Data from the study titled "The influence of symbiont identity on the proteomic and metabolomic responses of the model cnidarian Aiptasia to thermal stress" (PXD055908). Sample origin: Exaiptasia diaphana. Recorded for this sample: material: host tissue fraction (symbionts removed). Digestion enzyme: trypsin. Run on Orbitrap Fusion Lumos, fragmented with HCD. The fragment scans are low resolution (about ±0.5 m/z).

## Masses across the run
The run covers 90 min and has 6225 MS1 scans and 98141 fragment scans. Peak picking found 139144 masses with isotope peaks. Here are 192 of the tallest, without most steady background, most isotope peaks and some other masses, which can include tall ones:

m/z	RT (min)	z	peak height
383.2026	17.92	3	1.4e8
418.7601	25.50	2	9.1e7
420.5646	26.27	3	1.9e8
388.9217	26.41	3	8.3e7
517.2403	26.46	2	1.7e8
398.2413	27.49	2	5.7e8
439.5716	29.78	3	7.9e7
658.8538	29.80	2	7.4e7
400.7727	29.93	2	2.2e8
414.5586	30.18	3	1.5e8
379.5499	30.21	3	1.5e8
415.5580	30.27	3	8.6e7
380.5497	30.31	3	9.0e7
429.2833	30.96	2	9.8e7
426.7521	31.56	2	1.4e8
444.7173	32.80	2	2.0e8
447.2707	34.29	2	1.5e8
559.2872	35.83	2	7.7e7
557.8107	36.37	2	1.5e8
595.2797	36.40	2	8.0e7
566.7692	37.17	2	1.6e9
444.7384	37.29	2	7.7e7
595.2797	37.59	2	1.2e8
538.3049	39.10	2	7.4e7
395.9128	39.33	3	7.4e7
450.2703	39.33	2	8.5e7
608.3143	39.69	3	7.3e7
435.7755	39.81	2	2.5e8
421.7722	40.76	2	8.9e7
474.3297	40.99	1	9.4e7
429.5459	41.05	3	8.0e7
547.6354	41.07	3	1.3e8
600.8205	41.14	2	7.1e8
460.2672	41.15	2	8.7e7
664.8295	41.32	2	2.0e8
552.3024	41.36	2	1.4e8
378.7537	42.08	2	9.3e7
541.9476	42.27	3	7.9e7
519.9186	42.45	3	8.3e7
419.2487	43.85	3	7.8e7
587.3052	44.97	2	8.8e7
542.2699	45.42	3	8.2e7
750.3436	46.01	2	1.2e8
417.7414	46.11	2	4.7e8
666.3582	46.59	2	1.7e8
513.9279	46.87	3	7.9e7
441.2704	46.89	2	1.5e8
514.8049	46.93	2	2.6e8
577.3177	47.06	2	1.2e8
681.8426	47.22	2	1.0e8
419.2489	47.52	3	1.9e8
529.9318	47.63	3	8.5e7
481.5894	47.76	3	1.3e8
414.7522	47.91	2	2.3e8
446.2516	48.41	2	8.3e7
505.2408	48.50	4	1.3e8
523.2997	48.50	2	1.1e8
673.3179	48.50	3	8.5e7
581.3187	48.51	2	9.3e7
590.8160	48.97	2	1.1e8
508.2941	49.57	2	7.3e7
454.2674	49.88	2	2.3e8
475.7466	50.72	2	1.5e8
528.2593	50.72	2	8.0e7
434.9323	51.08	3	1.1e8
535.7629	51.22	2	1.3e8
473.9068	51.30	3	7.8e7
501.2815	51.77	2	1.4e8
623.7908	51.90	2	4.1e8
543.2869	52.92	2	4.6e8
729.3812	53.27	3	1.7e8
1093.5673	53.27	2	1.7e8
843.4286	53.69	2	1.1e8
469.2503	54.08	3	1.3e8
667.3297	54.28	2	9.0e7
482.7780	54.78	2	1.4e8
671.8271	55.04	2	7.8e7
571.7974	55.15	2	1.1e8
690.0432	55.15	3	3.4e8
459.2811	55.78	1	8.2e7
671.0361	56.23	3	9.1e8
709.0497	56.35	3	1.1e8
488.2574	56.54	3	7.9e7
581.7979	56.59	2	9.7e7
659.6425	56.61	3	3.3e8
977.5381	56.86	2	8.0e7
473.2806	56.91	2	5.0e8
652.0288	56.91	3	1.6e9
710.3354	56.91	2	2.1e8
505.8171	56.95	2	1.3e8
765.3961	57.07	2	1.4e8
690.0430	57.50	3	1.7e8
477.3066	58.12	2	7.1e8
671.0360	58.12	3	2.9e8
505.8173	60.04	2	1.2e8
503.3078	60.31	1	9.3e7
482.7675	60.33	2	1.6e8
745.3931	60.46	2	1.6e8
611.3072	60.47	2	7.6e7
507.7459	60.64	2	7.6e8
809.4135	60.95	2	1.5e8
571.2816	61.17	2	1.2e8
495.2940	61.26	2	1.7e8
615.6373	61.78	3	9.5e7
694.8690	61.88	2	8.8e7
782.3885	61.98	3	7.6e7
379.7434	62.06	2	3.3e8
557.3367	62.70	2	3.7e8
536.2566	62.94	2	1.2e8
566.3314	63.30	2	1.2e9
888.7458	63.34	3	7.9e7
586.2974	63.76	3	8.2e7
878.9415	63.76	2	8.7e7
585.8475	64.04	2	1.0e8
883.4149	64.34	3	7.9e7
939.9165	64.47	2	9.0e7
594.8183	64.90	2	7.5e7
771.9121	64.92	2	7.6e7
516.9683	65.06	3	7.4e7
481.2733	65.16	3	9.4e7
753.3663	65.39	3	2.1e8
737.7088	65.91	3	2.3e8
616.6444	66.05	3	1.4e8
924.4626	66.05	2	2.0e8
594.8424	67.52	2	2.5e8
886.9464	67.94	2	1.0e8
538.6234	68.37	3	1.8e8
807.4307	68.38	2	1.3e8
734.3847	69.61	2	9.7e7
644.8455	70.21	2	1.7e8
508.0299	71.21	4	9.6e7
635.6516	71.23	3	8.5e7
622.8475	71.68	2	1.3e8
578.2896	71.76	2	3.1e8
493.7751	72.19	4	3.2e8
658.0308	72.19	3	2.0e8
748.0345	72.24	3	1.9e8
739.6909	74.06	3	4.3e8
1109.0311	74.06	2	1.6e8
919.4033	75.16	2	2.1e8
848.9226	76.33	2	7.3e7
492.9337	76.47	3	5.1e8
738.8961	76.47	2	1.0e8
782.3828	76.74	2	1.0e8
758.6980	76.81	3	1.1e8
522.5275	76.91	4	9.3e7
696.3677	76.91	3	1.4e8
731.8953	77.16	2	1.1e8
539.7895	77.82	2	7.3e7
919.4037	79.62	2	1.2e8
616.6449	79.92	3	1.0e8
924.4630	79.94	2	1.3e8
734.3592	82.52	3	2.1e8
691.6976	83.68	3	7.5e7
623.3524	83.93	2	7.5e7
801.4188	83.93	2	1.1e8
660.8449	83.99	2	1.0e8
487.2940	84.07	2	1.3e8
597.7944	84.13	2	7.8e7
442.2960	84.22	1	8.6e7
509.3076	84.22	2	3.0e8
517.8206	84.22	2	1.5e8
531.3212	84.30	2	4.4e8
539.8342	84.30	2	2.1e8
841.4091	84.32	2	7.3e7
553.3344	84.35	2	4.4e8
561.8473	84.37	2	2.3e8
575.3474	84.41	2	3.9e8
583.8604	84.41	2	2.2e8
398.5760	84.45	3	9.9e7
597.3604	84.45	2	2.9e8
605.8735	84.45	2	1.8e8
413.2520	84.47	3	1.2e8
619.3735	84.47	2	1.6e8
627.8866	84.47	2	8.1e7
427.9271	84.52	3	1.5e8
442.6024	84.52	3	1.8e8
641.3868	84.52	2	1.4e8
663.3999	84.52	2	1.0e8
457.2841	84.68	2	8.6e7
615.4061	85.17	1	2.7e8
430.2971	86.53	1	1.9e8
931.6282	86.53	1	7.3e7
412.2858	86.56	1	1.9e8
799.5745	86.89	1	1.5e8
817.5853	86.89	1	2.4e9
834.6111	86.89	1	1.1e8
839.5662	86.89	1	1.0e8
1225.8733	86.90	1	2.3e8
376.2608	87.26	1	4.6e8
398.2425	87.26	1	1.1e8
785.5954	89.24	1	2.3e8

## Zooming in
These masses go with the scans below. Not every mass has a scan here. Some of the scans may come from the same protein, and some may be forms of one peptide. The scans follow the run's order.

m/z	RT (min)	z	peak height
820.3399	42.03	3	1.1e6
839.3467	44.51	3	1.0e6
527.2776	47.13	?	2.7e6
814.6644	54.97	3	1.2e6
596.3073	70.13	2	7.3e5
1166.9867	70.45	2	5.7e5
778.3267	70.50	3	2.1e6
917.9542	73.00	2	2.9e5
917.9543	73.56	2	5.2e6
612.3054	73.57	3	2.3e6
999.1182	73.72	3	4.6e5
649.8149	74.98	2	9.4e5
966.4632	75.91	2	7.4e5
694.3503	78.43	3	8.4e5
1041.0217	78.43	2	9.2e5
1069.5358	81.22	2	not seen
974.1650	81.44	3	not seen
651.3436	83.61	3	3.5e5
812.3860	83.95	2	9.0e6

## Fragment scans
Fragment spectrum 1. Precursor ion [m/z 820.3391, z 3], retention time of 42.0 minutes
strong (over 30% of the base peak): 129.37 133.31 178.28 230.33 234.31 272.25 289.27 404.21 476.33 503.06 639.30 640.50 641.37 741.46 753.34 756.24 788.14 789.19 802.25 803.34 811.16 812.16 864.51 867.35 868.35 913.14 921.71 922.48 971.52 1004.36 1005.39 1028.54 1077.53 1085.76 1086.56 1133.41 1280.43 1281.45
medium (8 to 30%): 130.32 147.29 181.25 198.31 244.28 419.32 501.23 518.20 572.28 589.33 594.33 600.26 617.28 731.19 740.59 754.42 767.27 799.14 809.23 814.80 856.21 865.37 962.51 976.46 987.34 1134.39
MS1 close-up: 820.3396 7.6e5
Ion assignments:
y15++ 864.51
y9+ 1004.36
y16++ 921.71
y8+ 867.35
y11+ 1280.43
y17++ 971.52
y10+ 1133.41
y18++ 1028.54
y9+ iso1 1005.39
y19++ 1085.76
y5+ 476.33
y11+ iso1 1281.45
y2+ 234.31
b3+ 404.21
y6+ 639.30
y7+ 753.34
y8+ iso1 868.35
b4+ 518.20
y20+++ 767.27
y10+ iso1 1134.39
y1+ 147.29
b5+ 617.28
b4-NH3+ 501.23
b5-NH3+ 600.26
y13++ 740.59
y17-H2O++ 962.51
y4+ 419.32
y9-NH3+ 987.34
First choice: C(+57.02)QDNVDSC(+57.02)TVFEHNNYGGQSK (99%)
From: Beta/gamma crystallin 'Greek key' domain-containing protein (A0A913X303)

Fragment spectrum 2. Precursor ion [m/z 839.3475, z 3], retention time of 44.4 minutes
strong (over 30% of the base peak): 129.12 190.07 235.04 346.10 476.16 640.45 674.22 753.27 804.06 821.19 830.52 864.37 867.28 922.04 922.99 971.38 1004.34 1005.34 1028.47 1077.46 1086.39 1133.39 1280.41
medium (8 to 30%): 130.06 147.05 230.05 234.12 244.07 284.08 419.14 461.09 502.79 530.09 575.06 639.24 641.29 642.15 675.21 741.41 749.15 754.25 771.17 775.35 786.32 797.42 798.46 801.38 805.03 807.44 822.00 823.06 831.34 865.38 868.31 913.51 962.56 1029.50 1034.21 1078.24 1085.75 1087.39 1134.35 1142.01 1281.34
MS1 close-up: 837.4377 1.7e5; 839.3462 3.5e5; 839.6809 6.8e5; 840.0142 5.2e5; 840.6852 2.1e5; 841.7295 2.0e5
Relative to scan 1, this peptide measures about 57.03 Da heavier. Recurring here: scan 1's y8+, y9+, y10+, y11+, y15++, y16++, y17++ and y18++. Shifted by that mass: scan 1's b3+ to 461.09, b4+ to 575.06, b5+ to 674.22.
Ion assignments:
y16++ 922.04
y15++ 864.37
y10+ 1133.39
y9+ 1004.34
a1+ 190.07
y8+ 867.28
y19++ 1086.39
y14++ 821.19
y1-H2O+ 129.12
y11+ 1280.41
y9+ iso1 1005.34
y5+ 476.16
y18++ 1028.47
y17++ 971.38
y7+ 753.27
b2+ 346.10
b5+ 674.22
y2+ 234.12
y1+ 147.05
y11+ iso1 1281.34
y10+ iso1 1134.35
y9++ 502.79
b19++ 1142.01
b6-H2O+ 771.17
y8+ iso1 868.31
y4+ 419.14
b3+ 461.09
y6+ 639.24
b4+ 575.06
y17-H2O++ 962.56
First choice: (+57.02)-C(+57.02)QDNVDSC(+57.02)TVFEHNNYGGQSK (65%); or something unlisted (35%)
From: Beta/gamma crystallin 'Greek key' domain-containing protein (A0A913X303), if the peptide is right

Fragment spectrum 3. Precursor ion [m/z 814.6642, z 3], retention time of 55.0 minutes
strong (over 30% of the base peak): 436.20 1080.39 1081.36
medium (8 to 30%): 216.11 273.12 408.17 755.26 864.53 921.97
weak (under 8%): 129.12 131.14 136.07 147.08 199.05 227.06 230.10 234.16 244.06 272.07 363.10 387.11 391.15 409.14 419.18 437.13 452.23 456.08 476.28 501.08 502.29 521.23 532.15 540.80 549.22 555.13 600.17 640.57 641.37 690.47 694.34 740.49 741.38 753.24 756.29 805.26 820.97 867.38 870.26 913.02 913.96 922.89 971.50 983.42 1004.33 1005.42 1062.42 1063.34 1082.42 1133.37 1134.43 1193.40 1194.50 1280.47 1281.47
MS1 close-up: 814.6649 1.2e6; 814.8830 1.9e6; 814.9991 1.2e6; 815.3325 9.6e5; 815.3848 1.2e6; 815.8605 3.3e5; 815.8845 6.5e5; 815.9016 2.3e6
Compared with scan 1, this peptide measures about 17.02 Da lighter. Recurring here: scan 1's y7+, y8+, y9+, y10+, y11+, y15++, y16++ and y17++. Moved by the same mass: scan 1's b3+ to 387.11, b4+ to 501.08, b5+ to 600.17.
Ion assignments:
y16++ 921.97
y2-H2O+ 216.11
y20-H2O+++ 755.26
y15++ 864.53
b2+ 272.07
y1-H2O+ 129.12
b5+ 600.17
y9+ 1004.33
y11+ 1280.47
b3+ 387.11
immonium Y 136.07
y8+ 867.38
b4+ 501.08
y14++ 820.97
b9+ 1063.34
y10+ 1133.37
y17++ 971.50
a2+ 244.06
y5+ 476.28
y9+ iso1 1005.42
y2+ 234.16
y12++ 690.47
y4+ 419.18
y11+ iso1 1281.47
y1+ 147.08
y10+ iso1 1134.43
y7+ 753.24
First choice: C(+57.02)Q(-17.03)DNVDSC(+57.02)TVFEHNNYGGQSK (70%); or something unlisted (30%)
From: Beta/gamma crystallin 'Greek key' domain-containing protein (A0A913X303), if the peptide is right

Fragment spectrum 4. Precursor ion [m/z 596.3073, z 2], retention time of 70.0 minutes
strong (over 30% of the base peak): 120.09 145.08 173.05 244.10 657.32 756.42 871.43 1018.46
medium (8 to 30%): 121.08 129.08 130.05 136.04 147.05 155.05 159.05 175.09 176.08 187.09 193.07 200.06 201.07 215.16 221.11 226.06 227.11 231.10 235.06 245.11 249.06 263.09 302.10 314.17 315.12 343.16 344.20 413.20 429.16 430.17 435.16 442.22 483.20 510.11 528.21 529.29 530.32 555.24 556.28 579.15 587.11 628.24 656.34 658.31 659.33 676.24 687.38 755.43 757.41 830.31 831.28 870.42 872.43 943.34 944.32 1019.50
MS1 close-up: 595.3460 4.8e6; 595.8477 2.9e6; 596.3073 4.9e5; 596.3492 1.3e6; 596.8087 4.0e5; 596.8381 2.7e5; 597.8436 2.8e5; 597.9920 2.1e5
Ion assignments:
y2+ 244.10
a2+ 221.11
y3+ 343.16
y1-H2O+ 129.08
y7+ 830.31
y8+ 943.34
y1+ 147.05
y4+ 529.29
parent-H2O++ 587.11
b2+ 249.06
b2-H2O+ 231.10
y2-H2O+ 226.06
immonium W 159.05
y8+ iso1 944.32
First choice: FTLGEDWVPK (99%)
From: Ubiquitin carboxyl-terminal hydrolase (A0A913YNH3)

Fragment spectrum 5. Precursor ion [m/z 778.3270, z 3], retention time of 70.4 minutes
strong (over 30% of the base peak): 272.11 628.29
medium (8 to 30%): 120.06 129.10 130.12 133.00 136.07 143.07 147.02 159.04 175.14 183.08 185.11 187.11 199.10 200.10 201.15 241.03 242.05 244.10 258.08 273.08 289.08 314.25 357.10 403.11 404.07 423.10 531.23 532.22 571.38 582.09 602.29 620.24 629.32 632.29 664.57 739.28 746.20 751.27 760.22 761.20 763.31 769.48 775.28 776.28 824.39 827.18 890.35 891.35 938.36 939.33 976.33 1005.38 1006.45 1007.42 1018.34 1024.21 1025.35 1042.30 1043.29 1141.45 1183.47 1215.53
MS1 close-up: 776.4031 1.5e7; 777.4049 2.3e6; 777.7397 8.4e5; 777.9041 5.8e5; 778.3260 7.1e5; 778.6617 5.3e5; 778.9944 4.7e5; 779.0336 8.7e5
Ion assignments:
y2+ 272.11
y6+ 628.29
immonium F 120.06
y7+ 775.28
y6+ iso1 629.32
y1+ 175.14
immonium Y 136.07
y5+ 531.23
y8+ 890.35
b3-NH3+ 403.11
b8+ 1042.30
b5+ 620.24
y9+ 1018.34
First choice: QYQEAC(+57.02)FDIC(+57.02)QDFPSGDPR (99%)
From: Beta/gamma crystallin 'Greek key' domain-containing protein (A0A913X303)

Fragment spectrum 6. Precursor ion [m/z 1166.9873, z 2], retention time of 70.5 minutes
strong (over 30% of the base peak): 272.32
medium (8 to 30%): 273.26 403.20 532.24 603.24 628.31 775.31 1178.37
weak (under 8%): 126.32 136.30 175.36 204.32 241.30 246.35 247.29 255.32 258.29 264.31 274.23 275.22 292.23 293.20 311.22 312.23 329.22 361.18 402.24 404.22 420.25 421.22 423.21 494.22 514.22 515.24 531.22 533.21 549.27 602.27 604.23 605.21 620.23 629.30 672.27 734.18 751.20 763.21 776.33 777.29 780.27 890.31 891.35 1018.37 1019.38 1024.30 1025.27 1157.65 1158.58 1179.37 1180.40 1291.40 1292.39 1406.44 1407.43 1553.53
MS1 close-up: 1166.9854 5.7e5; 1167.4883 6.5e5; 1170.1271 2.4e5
Same neutral mass as scan 5, at another charge and at about the same time. Recurring here: scan 5's b5+, y2+, y6+, y7+, y8+ and y9+.
Ion assignments:
y2+ 272.32
y6+ 628.31
y7+ 775.31
b3-NH3+ 403.20
b4-NH3+ 532.24
y10+ 1178.37
b5-NH3+ 603.24
y6+ iso1 629.30
b2+ 292.23
y7+ iso1 776.33
a2+ 264.31
y10+ iso1 1179.37
y8+ 890.31
b3+ 420.25
b3-NH3+ iso1 404.22
b8-H2O+ 1024.30
y9+ 1018.37
b3-H2O+ 402.24
b4-NH3+ iso1 533.21
y12+ 1406.44
b5-H2O+ 602.27
b5+ 620.23
b5-NH3+ iso1 604.23
y8+ iso1 891.35
b6-NH3+ 763.21
y12+ iso1 1407.43
y9+ iso1 1019.38
b4+ 549.27
b6+ 780.27
y5-NH3+ 514.22
First choice: QYQEAC(+57.02)FDIC(+57.02)QDFPSGDPR (99%)
From: Beta/gamma crystallin 'Greek key' domain-containing protein (A0A913X303)

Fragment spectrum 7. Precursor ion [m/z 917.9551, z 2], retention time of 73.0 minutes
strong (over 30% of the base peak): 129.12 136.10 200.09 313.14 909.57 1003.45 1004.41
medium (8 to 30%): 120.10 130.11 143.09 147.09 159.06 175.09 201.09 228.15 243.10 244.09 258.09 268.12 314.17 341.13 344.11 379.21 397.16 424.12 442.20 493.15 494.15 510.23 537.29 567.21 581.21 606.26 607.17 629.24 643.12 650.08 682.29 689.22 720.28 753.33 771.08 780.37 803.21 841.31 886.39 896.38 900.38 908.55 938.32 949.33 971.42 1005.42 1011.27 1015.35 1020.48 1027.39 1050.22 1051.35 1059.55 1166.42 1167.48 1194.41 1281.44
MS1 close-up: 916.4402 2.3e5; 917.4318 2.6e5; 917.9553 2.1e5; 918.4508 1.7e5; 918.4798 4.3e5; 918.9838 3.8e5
Ion assignments:
y1-H2O+ 129.12
immonium Y 136.10
b4+ 493.15
b3+ or y3-H2O+ 379.21
y1+ 147.09
immonium F 120.10
b5+ 606.26
y3+ 397.16
y7+ 753.33
y5+ 567.21
b6-H2O+ 689.22
y6+ 682.29
y9+ 1015.35
y4+ 510.23
First choice: (+42.01)-AQHNITLFDADGLSYK (99%)
From: Beta/gamma crystallin 'Greek key' domain-containing protein (A0A913X303)

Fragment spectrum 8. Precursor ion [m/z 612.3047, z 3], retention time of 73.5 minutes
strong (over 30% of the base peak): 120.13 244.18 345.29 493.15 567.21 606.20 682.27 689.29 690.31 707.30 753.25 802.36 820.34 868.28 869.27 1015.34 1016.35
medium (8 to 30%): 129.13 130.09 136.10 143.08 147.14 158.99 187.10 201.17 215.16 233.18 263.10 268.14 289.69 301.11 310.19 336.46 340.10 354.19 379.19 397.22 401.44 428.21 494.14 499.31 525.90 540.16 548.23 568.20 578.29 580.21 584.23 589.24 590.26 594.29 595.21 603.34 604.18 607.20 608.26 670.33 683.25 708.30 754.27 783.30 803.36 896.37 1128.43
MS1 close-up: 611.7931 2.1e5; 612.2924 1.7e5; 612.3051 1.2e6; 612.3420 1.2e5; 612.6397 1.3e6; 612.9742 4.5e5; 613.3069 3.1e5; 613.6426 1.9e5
Same neutral mass as scan 7, in a different charge state and at about the same time. Recurring here: scan 7's b4+, b5+, y1+, y3+, y5+, y6+, y7+ and y9+.
Ion assignments:
immonium F 120.13
b6-H2O+ 689.29
y8+ 868.28
b5+ 606.20
y7+ 753.25
b6+ 707.30
y9+ 1015.34
b7-H2O+ 802.36
b4+ 493.15
y8+ iso1 869.27
y5+ 567.21
y6+ 682.27
b6-H2O+ iso1 690.31
b7+ 820.34
y9+ iso1 1016.35
y3+ 397.22
y7+ iso1 754.27
y1+ 147.14
immonium Y 136.10
b6++ 354.19
b3+ or y3-H2O+ 379.19
b6+ iso1 708.30
y6+ iso1 683.25
b4+ iso1 494.14
b5+ iso1 607.20
y5+ iso1 568.20
y9-H2O++ 499.31
y2+ 310.19
y10+ 1128.43
First choice: (+42.01)-AQHNITLFDADGLSYK (99%)
From: Beta/gamma crystallin 'Greek key' domain-containing protein (A0A913X303)

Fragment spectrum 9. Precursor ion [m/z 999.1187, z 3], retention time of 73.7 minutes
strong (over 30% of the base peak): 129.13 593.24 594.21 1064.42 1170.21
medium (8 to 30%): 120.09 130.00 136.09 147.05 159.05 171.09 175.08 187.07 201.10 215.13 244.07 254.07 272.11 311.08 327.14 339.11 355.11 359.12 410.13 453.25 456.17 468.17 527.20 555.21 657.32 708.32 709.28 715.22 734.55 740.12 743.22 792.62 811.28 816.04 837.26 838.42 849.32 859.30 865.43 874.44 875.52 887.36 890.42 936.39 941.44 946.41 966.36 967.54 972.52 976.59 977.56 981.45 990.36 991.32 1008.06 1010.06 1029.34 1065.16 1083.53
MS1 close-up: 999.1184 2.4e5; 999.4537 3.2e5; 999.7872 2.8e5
Ion assignments:
y5+ 593.24
y5+ iso1 594.21
b3+ 272.11
y9+ 1083.53
b10+ 941.44
b3-H2O+ 254.07
immonium F 120.09
y6+ 708.32
b5-H2O+ 468.17
y11++ 657.32
y1+ 175.08
y8+ 936.39
b2+ 171.09
y7+ or y22+++ 837.26
immonium Y 136.09
y3+ 359.12
First choice: LGTITPDGADVFSYDEDDM(+15.99)VEDPHLAR with an M+1 precursor (90%)
From: Ubiquitin carboxyl-terminal hydrolase (A0A913YNH3)

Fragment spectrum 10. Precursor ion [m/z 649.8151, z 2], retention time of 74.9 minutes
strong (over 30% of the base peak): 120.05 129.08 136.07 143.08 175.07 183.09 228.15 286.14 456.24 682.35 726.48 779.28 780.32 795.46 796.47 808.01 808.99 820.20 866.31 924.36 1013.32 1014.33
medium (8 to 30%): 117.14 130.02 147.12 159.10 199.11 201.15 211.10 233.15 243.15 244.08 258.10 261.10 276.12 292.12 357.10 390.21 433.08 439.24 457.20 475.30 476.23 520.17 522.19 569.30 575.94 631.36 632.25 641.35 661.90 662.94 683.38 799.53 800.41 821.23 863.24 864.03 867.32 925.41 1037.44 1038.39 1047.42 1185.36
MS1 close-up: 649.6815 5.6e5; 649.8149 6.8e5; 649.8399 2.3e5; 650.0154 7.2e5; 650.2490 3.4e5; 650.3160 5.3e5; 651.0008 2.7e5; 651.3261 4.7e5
Ion assignments:
y8+ 1013.32
y6+ 779.28
b2+ 286.14
y7+ 866.31
y8+ iso1 1014.33
immonium F 120.05
y5+ 682.35
y1+ 175.07
y6+ iso1 780.32
y7+ iso1 867.32
y9+ 1185.36
a2+ 258.10
y6++ 390.21
y4+ 522.19
y5+ iso1 683.38
b3+ 433.08
b4+ 520.17
First choice: LD(+57.02)FSPC(+57.02)SLFR (45%); or (+57.02)-LDFSPC(+57.02)SLFR (40%)
The peaks do not settle the modification site.
From: Beta/gamma crystallin 'Greek key' domain-containing protein (A0A913X303)

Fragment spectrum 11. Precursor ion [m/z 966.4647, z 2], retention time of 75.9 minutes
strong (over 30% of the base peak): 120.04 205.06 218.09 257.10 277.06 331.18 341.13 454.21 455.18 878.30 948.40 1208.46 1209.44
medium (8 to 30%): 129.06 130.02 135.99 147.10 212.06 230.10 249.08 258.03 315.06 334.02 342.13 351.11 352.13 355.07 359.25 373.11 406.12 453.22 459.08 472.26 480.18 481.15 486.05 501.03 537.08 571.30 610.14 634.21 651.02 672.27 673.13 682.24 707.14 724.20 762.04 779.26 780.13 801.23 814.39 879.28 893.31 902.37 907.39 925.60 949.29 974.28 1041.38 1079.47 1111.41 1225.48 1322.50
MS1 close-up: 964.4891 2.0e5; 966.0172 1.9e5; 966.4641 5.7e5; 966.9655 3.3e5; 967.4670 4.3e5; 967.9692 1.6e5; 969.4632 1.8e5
Ion assignments:
y10+ 1208.46
y10+ iso1 1209.44
y8+ 948.40
y2+ 218.09
y3+ 331.18
b2+ 205.06
y1-H2O+ 129.06
y7+ 801.23
b6-NH3+ 707.14
y6+ 672.27
b3+ 352.13
y11+ 1322.50
y8+ iso1 949.29
y1+ 147.10
b4+ 481.15
y9+ 1111.41
b6+ 724.20
b3-H2O+ 334.02
immonium Y 135.99
b5+ 610.14
a4+ 453.22
First choice: FGFEENPYFENQVIAK (99%)
From: Protein SET (A0A913XME7)

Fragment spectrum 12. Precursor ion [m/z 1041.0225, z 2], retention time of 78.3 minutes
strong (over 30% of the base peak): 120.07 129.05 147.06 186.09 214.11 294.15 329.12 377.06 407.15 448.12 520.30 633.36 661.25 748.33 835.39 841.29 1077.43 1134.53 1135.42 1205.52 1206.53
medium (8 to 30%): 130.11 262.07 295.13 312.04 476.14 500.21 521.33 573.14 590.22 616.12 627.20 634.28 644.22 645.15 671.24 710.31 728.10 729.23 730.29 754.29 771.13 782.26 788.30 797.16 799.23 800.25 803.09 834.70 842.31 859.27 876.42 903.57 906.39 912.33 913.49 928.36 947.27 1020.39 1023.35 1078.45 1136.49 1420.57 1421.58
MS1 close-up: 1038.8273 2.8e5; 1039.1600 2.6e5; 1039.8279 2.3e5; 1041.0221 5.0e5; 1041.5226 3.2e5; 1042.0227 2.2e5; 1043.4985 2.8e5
Ion assignments:
a2+ 186.09
y11+ 1134.53
b3+ 329.12
y12+ 1205.52
b2+ 214.11
y2+ 294.15
y11+ iso1 1135.42
y4+ 520.30
b6+ 661.25
y12+ iso1 1206.53
y1-H2O+ 129.05
y3+ 407.15
y5+ 633.36
y6+ or b7+ 748.33
y7+ 835.39
y1+ 147.06
a4+ 448.12
y10+ 1077.43
immonium F 120.07
b4+ 476.14
y9+ 1020.39
b6-NH3+ 644.22
b5+ 590.22
y4+ iso1 521.33
b5-NH3+ 573.14
y8+ 906.39
y14+ or a15+ 1420.57
b3-NH3+ 312.04
b7-H2O+ 730.29
b8+ 876.42
y10+ iso1 1078.45
b8-NH3+ 859.27
b9+ 947.27
First choice: NVDFNASQAGGNASDILIFK (99%)
From: Beta/gamma crystallin 'Greek key' domain-containing protein (A0A913X303)

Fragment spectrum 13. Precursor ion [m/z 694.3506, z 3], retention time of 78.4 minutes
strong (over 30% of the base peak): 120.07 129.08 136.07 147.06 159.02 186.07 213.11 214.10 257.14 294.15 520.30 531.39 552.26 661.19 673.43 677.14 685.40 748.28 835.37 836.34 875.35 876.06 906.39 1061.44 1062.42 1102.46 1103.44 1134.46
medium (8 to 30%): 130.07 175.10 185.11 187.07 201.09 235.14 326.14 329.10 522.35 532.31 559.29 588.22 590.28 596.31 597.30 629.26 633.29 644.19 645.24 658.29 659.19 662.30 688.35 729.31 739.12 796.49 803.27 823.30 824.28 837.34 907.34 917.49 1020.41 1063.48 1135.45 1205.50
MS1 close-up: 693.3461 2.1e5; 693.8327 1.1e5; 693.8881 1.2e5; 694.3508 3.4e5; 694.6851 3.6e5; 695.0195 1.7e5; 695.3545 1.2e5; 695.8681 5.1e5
The same neutral mass as scan 12, in a different charge state and at about the same time. Recurring here: scan 12's y2+, y4+, y5+, y7+, y8+, y9+, y11+ and y12+.
Ion assignments:
a2+ 186.07
y7+ 835.37
b11+ 1061.44
b11++ 531.39
y11+ 1134.46
immonium F 120.07
y1-H2O+ 129.08
y2+ 294.15
b2+ 214.10
y7+ iso1 836.34
y4+ 520.30
y8+ 906.39
y1+ 147.06
b6+ 661.19
b7+ or y6+ 748.28
y5+ 633.29
y12+ 1205.50
y11+ iso1 1135.45
parent-H2O+++ 688.35
y16++ 803.27
y8+ iso1 907.34
b6-NH3+ 644.19
b12++ 588.22
b3+ 329.10
b11-H2O++ 522.35
b5+ 590.28
b14-H2O++ or y13-H2O++ 658.29
y9+ 1020.41
First choice: NVDFNASQAGGNASDILIFK (99%)
From: Beta/gamma crystallin 'Greek key' domain-containing protein (A0A913X303)

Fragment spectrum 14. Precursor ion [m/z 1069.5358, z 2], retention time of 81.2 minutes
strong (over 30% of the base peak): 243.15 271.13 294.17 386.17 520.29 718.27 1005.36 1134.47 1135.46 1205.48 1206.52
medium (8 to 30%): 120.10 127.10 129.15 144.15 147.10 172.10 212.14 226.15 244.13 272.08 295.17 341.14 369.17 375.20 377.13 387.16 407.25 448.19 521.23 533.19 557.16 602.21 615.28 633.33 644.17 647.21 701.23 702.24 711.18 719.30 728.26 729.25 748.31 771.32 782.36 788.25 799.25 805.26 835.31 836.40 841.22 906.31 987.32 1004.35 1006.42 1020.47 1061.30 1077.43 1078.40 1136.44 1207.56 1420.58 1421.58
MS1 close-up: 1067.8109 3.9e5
Relative to scan 12, this peptide measures about 57.03 Da heavier. Recurring here: that scan's y3+, y4+, y5+, y7+, y9+, y10+, y11+ and y12+. Shifted by that mass: scan 12's b2+ to 271.13, b3+ to 386.17, b4+ to 533.19, b5+ to 647.21, b6+ to 718.27.
Ion assignments:
a2+ 243.15
b3+ 386.17
y11+ 1134.47
b2+ 271.13
b6+ 718.27
y2+ 294.17
y12+ 1205.48
y11+ iso1 1135.46
y4+ 520.29
y12+ iso1 1206.52
a1+ 144.15
b6+ iso1 719.30
y5+ 633.33
y3+ 407.25
b6-NH3+ 701.23
b3-NH3+ 369.17
b5+ 647.21
b3+ iso1 387.16
y14+ 1420.58
y7+ 835.31
y1+ 147.10
b4+ 533.19
y10+ 1077.43
b7-NH3+ 788.25
b1+ 172.10
immonium F 120.10
b9+ 1004.35
y14+ iso1 1421.58
b7+ 805.26
y4+ iso1 521.23
y6+ 748.31
y10+ iso1 1078.40
b6-NH3+ iso1 702.24
y5-H2O+ 615.28
y9+ 1020.47
b9-NH3+ 987.32
First choice: (+57.02)-NVDFNASQAGGNASDILIFK (85%); or something unlisted (15%)
From: Beta/gamma crystallin 'Greek key' domain-containing protein (A0A913X303)

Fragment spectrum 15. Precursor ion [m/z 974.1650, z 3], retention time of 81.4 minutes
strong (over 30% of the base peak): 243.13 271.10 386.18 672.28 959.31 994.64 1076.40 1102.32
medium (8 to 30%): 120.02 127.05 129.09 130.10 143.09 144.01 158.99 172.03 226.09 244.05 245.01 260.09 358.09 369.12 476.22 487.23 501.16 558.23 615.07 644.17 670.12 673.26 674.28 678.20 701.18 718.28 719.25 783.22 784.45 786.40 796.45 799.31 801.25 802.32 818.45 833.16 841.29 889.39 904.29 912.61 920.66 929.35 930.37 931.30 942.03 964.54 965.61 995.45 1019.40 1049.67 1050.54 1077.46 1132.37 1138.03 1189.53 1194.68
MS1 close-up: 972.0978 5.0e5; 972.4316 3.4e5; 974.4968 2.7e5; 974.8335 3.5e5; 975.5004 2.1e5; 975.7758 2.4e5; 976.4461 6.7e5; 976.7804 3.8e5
Against scan 14, this peptide measures about 782.42 Da heavier. Shared peaks include that scan's b1+, b2+, b3+ and b6+. Shifted by that mass: that scan's y1+ to 929.35 (y8+ here), y2+ to 1076.40 (y9+ here), y3+ to 1189.53 (y10+ here).
Ion assignments:
a2+ 243.13
y21++ 1102.32
b2+ 271.10
y6+ 672.28
y9+ 1076.40
b3+ 386.18
y18++ 959.31
y19++ 994.64
y8+ 929.35
a1+ 144.01
y7+ 801.25
y9+ iso1 1077.46
b6+ 718.28
b1+ 172.03
y1-H2O+ 129.09
b6-NH3+ 701.18
b3-NH3+ 369.12
y4+ 476.22
y6+ iso1 673.26
immonium F 120.02
y2+ 260.09
y7+ iso1 802.32
y22++ 1138.03
y10+ 1189.53
a3+ 358.09
y23++ 1194.68
First choice: (+57.02)-NVDFNASQAGGNASDILIFKEPVSELK (80%); or something unlisted (20%)
From: Beta/gamma crystallin 'Greek key' domain-containing protein (A0A913X303), if the peptide is right

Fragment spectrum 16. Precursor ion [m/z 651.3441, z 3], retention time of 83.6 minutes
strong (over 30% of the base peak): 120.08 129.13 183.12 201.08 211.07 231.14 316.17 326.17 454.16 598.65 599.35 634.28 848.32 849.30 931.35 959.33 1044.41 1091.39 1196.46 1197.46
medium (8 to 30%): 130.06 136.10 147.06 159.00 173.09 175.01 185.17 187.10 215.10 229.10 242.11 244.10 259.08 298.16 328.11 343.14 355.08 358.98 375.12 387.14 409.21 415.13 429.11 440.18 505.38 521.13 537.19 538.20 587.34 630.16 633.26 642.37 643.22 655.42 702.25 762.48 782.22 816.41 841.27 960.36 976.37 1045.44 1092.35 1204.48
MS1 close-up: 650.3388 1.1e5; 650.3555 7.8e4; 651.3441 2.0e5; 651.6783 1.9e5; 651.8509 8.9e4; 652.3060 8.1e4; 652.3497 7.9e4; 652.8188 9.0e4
Ion assignments:
a2+ 201.08
y10+ 1196.46
y10++ 598.65
immonium F 120.08
y10+ iso1 1197.46
b3+ 316.17
y1-H2O+ 129.13
b2-H2O+ 211.07
immonium Y 136.10
b2+ 229.10
y11++ 655.42
y1+ 147.06
y13++ 762.48
b15-H2O++ 816.41
b3-H2O+ 298.16
b4+ 429.11
y6+ 782.22
First choice: DISIDVLPAFVNSDYRK (90%)
From: Uncharacterized protein (A0A913XJJ3)

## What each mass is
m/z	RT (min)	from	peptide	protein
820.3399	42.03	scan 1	C(+57.02)QDNVDSC(+57.02)TVFEHNNYGGQSK	Beta/gamma crystallin 'Greek key' domain-containing protein (A0A913X303)
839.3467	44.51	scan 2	(+57.02)-C(+57.02)QDNVDSC(+57.02)TVFEHNNYGGQSK (uncertain)	Beta/gamma crystallin 'Greek key' domain-containing protein (A0A913X303), if the peptide is right
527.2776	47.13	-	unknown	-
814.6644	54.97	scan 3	C(+57.02)Q(-17.03)DNVDSC(+57.02)TVFEHNNYGGQSK (uncertain)	Beta/gamma crystallin 'Greek key' domain-containing protein (A0A913X303), if the peptide is right
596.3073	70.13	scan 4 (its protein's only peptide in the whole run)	FTLGEDWVPK	Ubiquitin carboxyl-terminal hydrolase (A0A913YNH3) (rests on one peptide)
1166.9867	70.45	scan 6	QYQEAC(+57.02)FDIC(+57.02)QDFPSGDPR	Beta/gamma crystallin 'Greek key' domain-containing protein (A0A913X303)
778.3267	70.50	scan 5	QYQEAC(+57.02)FDIC(+57.02)QDFPSGDPR	Beta/gamma crystallin 'Greek key' domain-containing protein (A0A913X303)
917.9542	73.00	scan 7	(+42.01)-AQHNITLFDADGLSYK	Beta/gamma crystallin 'Greek key' domain-containing protein (A0A913X303)
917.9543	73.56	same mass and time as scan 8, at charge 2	(+42.01)-AQHNITLFDADGLSYK	Beta/gamma crystallin 'Greek key' domain-containing protein (A0A913X303)
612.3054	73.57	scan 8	(+42.01)-AQHNITLFDADGLSYK	Beta/gamma crystallin 'Greek key' domain-containing protein (A0A913X303)
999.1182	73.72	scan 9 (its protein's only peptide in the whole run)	LGTITPDGADVFSYDEDDM(+15.99)VEDPHLAR with an M+1 precursor	Ubiquitin carboxyl-terminal hydrolase (A0A913YNH3) (rests on one peptide)
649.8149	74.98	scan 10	LD(+57.02)FSPC(+57.02)SLFR (site uncertain)	Beta/gamma crystallin 'Greek key' domain-containing protein (A0A913X303)
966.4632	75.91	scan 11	FGFEENPYFENQVIAK	Protein SET (A0A913XME7)
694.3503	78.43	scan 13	NVDFNASQAGGNASDILIFK	Beta/gamma crystallin 'Greek key' domain-containing protein (A0A913X303)
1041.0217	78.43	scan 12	NVDFNASQAGGNASDILIFK	Beta/gamma crystallin 'Greek key' domain-containing protein (A0A913X303)
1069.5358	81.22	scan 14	(+57.02)-NVDFNASQAGGNASDILIFK	Beta/gamma crystallin 'Greek key' domain-containing protein (A0A913X303)
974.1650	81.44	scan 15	(+57.02)-NVDFNASQAGGNASDILIFKEPVSELK (uncertain)	Beta/gamma crystallin 'Greek key' domain-containing protein (A0A913X303), if the peptide is right
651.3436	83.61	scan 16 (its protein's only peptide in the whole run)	DISIDVLPAFVNSDYRK	Uncharacterized protein (A0A913XJJ3) (rests on one peptide)
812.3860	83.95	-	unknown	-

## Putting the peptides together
- Scans 1, 5, 6, 7, 8, 10, 12, 13 and 14: 5 peptides of Beta/gamma crystallin 'Greek key' domain-containing protein (A0A913X303). These scans cover residues 2-17, 45-64 and 72-121 of its 173 residues. Scans 2, 3 and 15 may belong here too.
- Scans 4 and 9: 2 peptides of Ubiquitin carboxyl-terminal hydrolase (A0A913YNH3). These scans cover residues 279-305 and 594-603 of its 828 residues.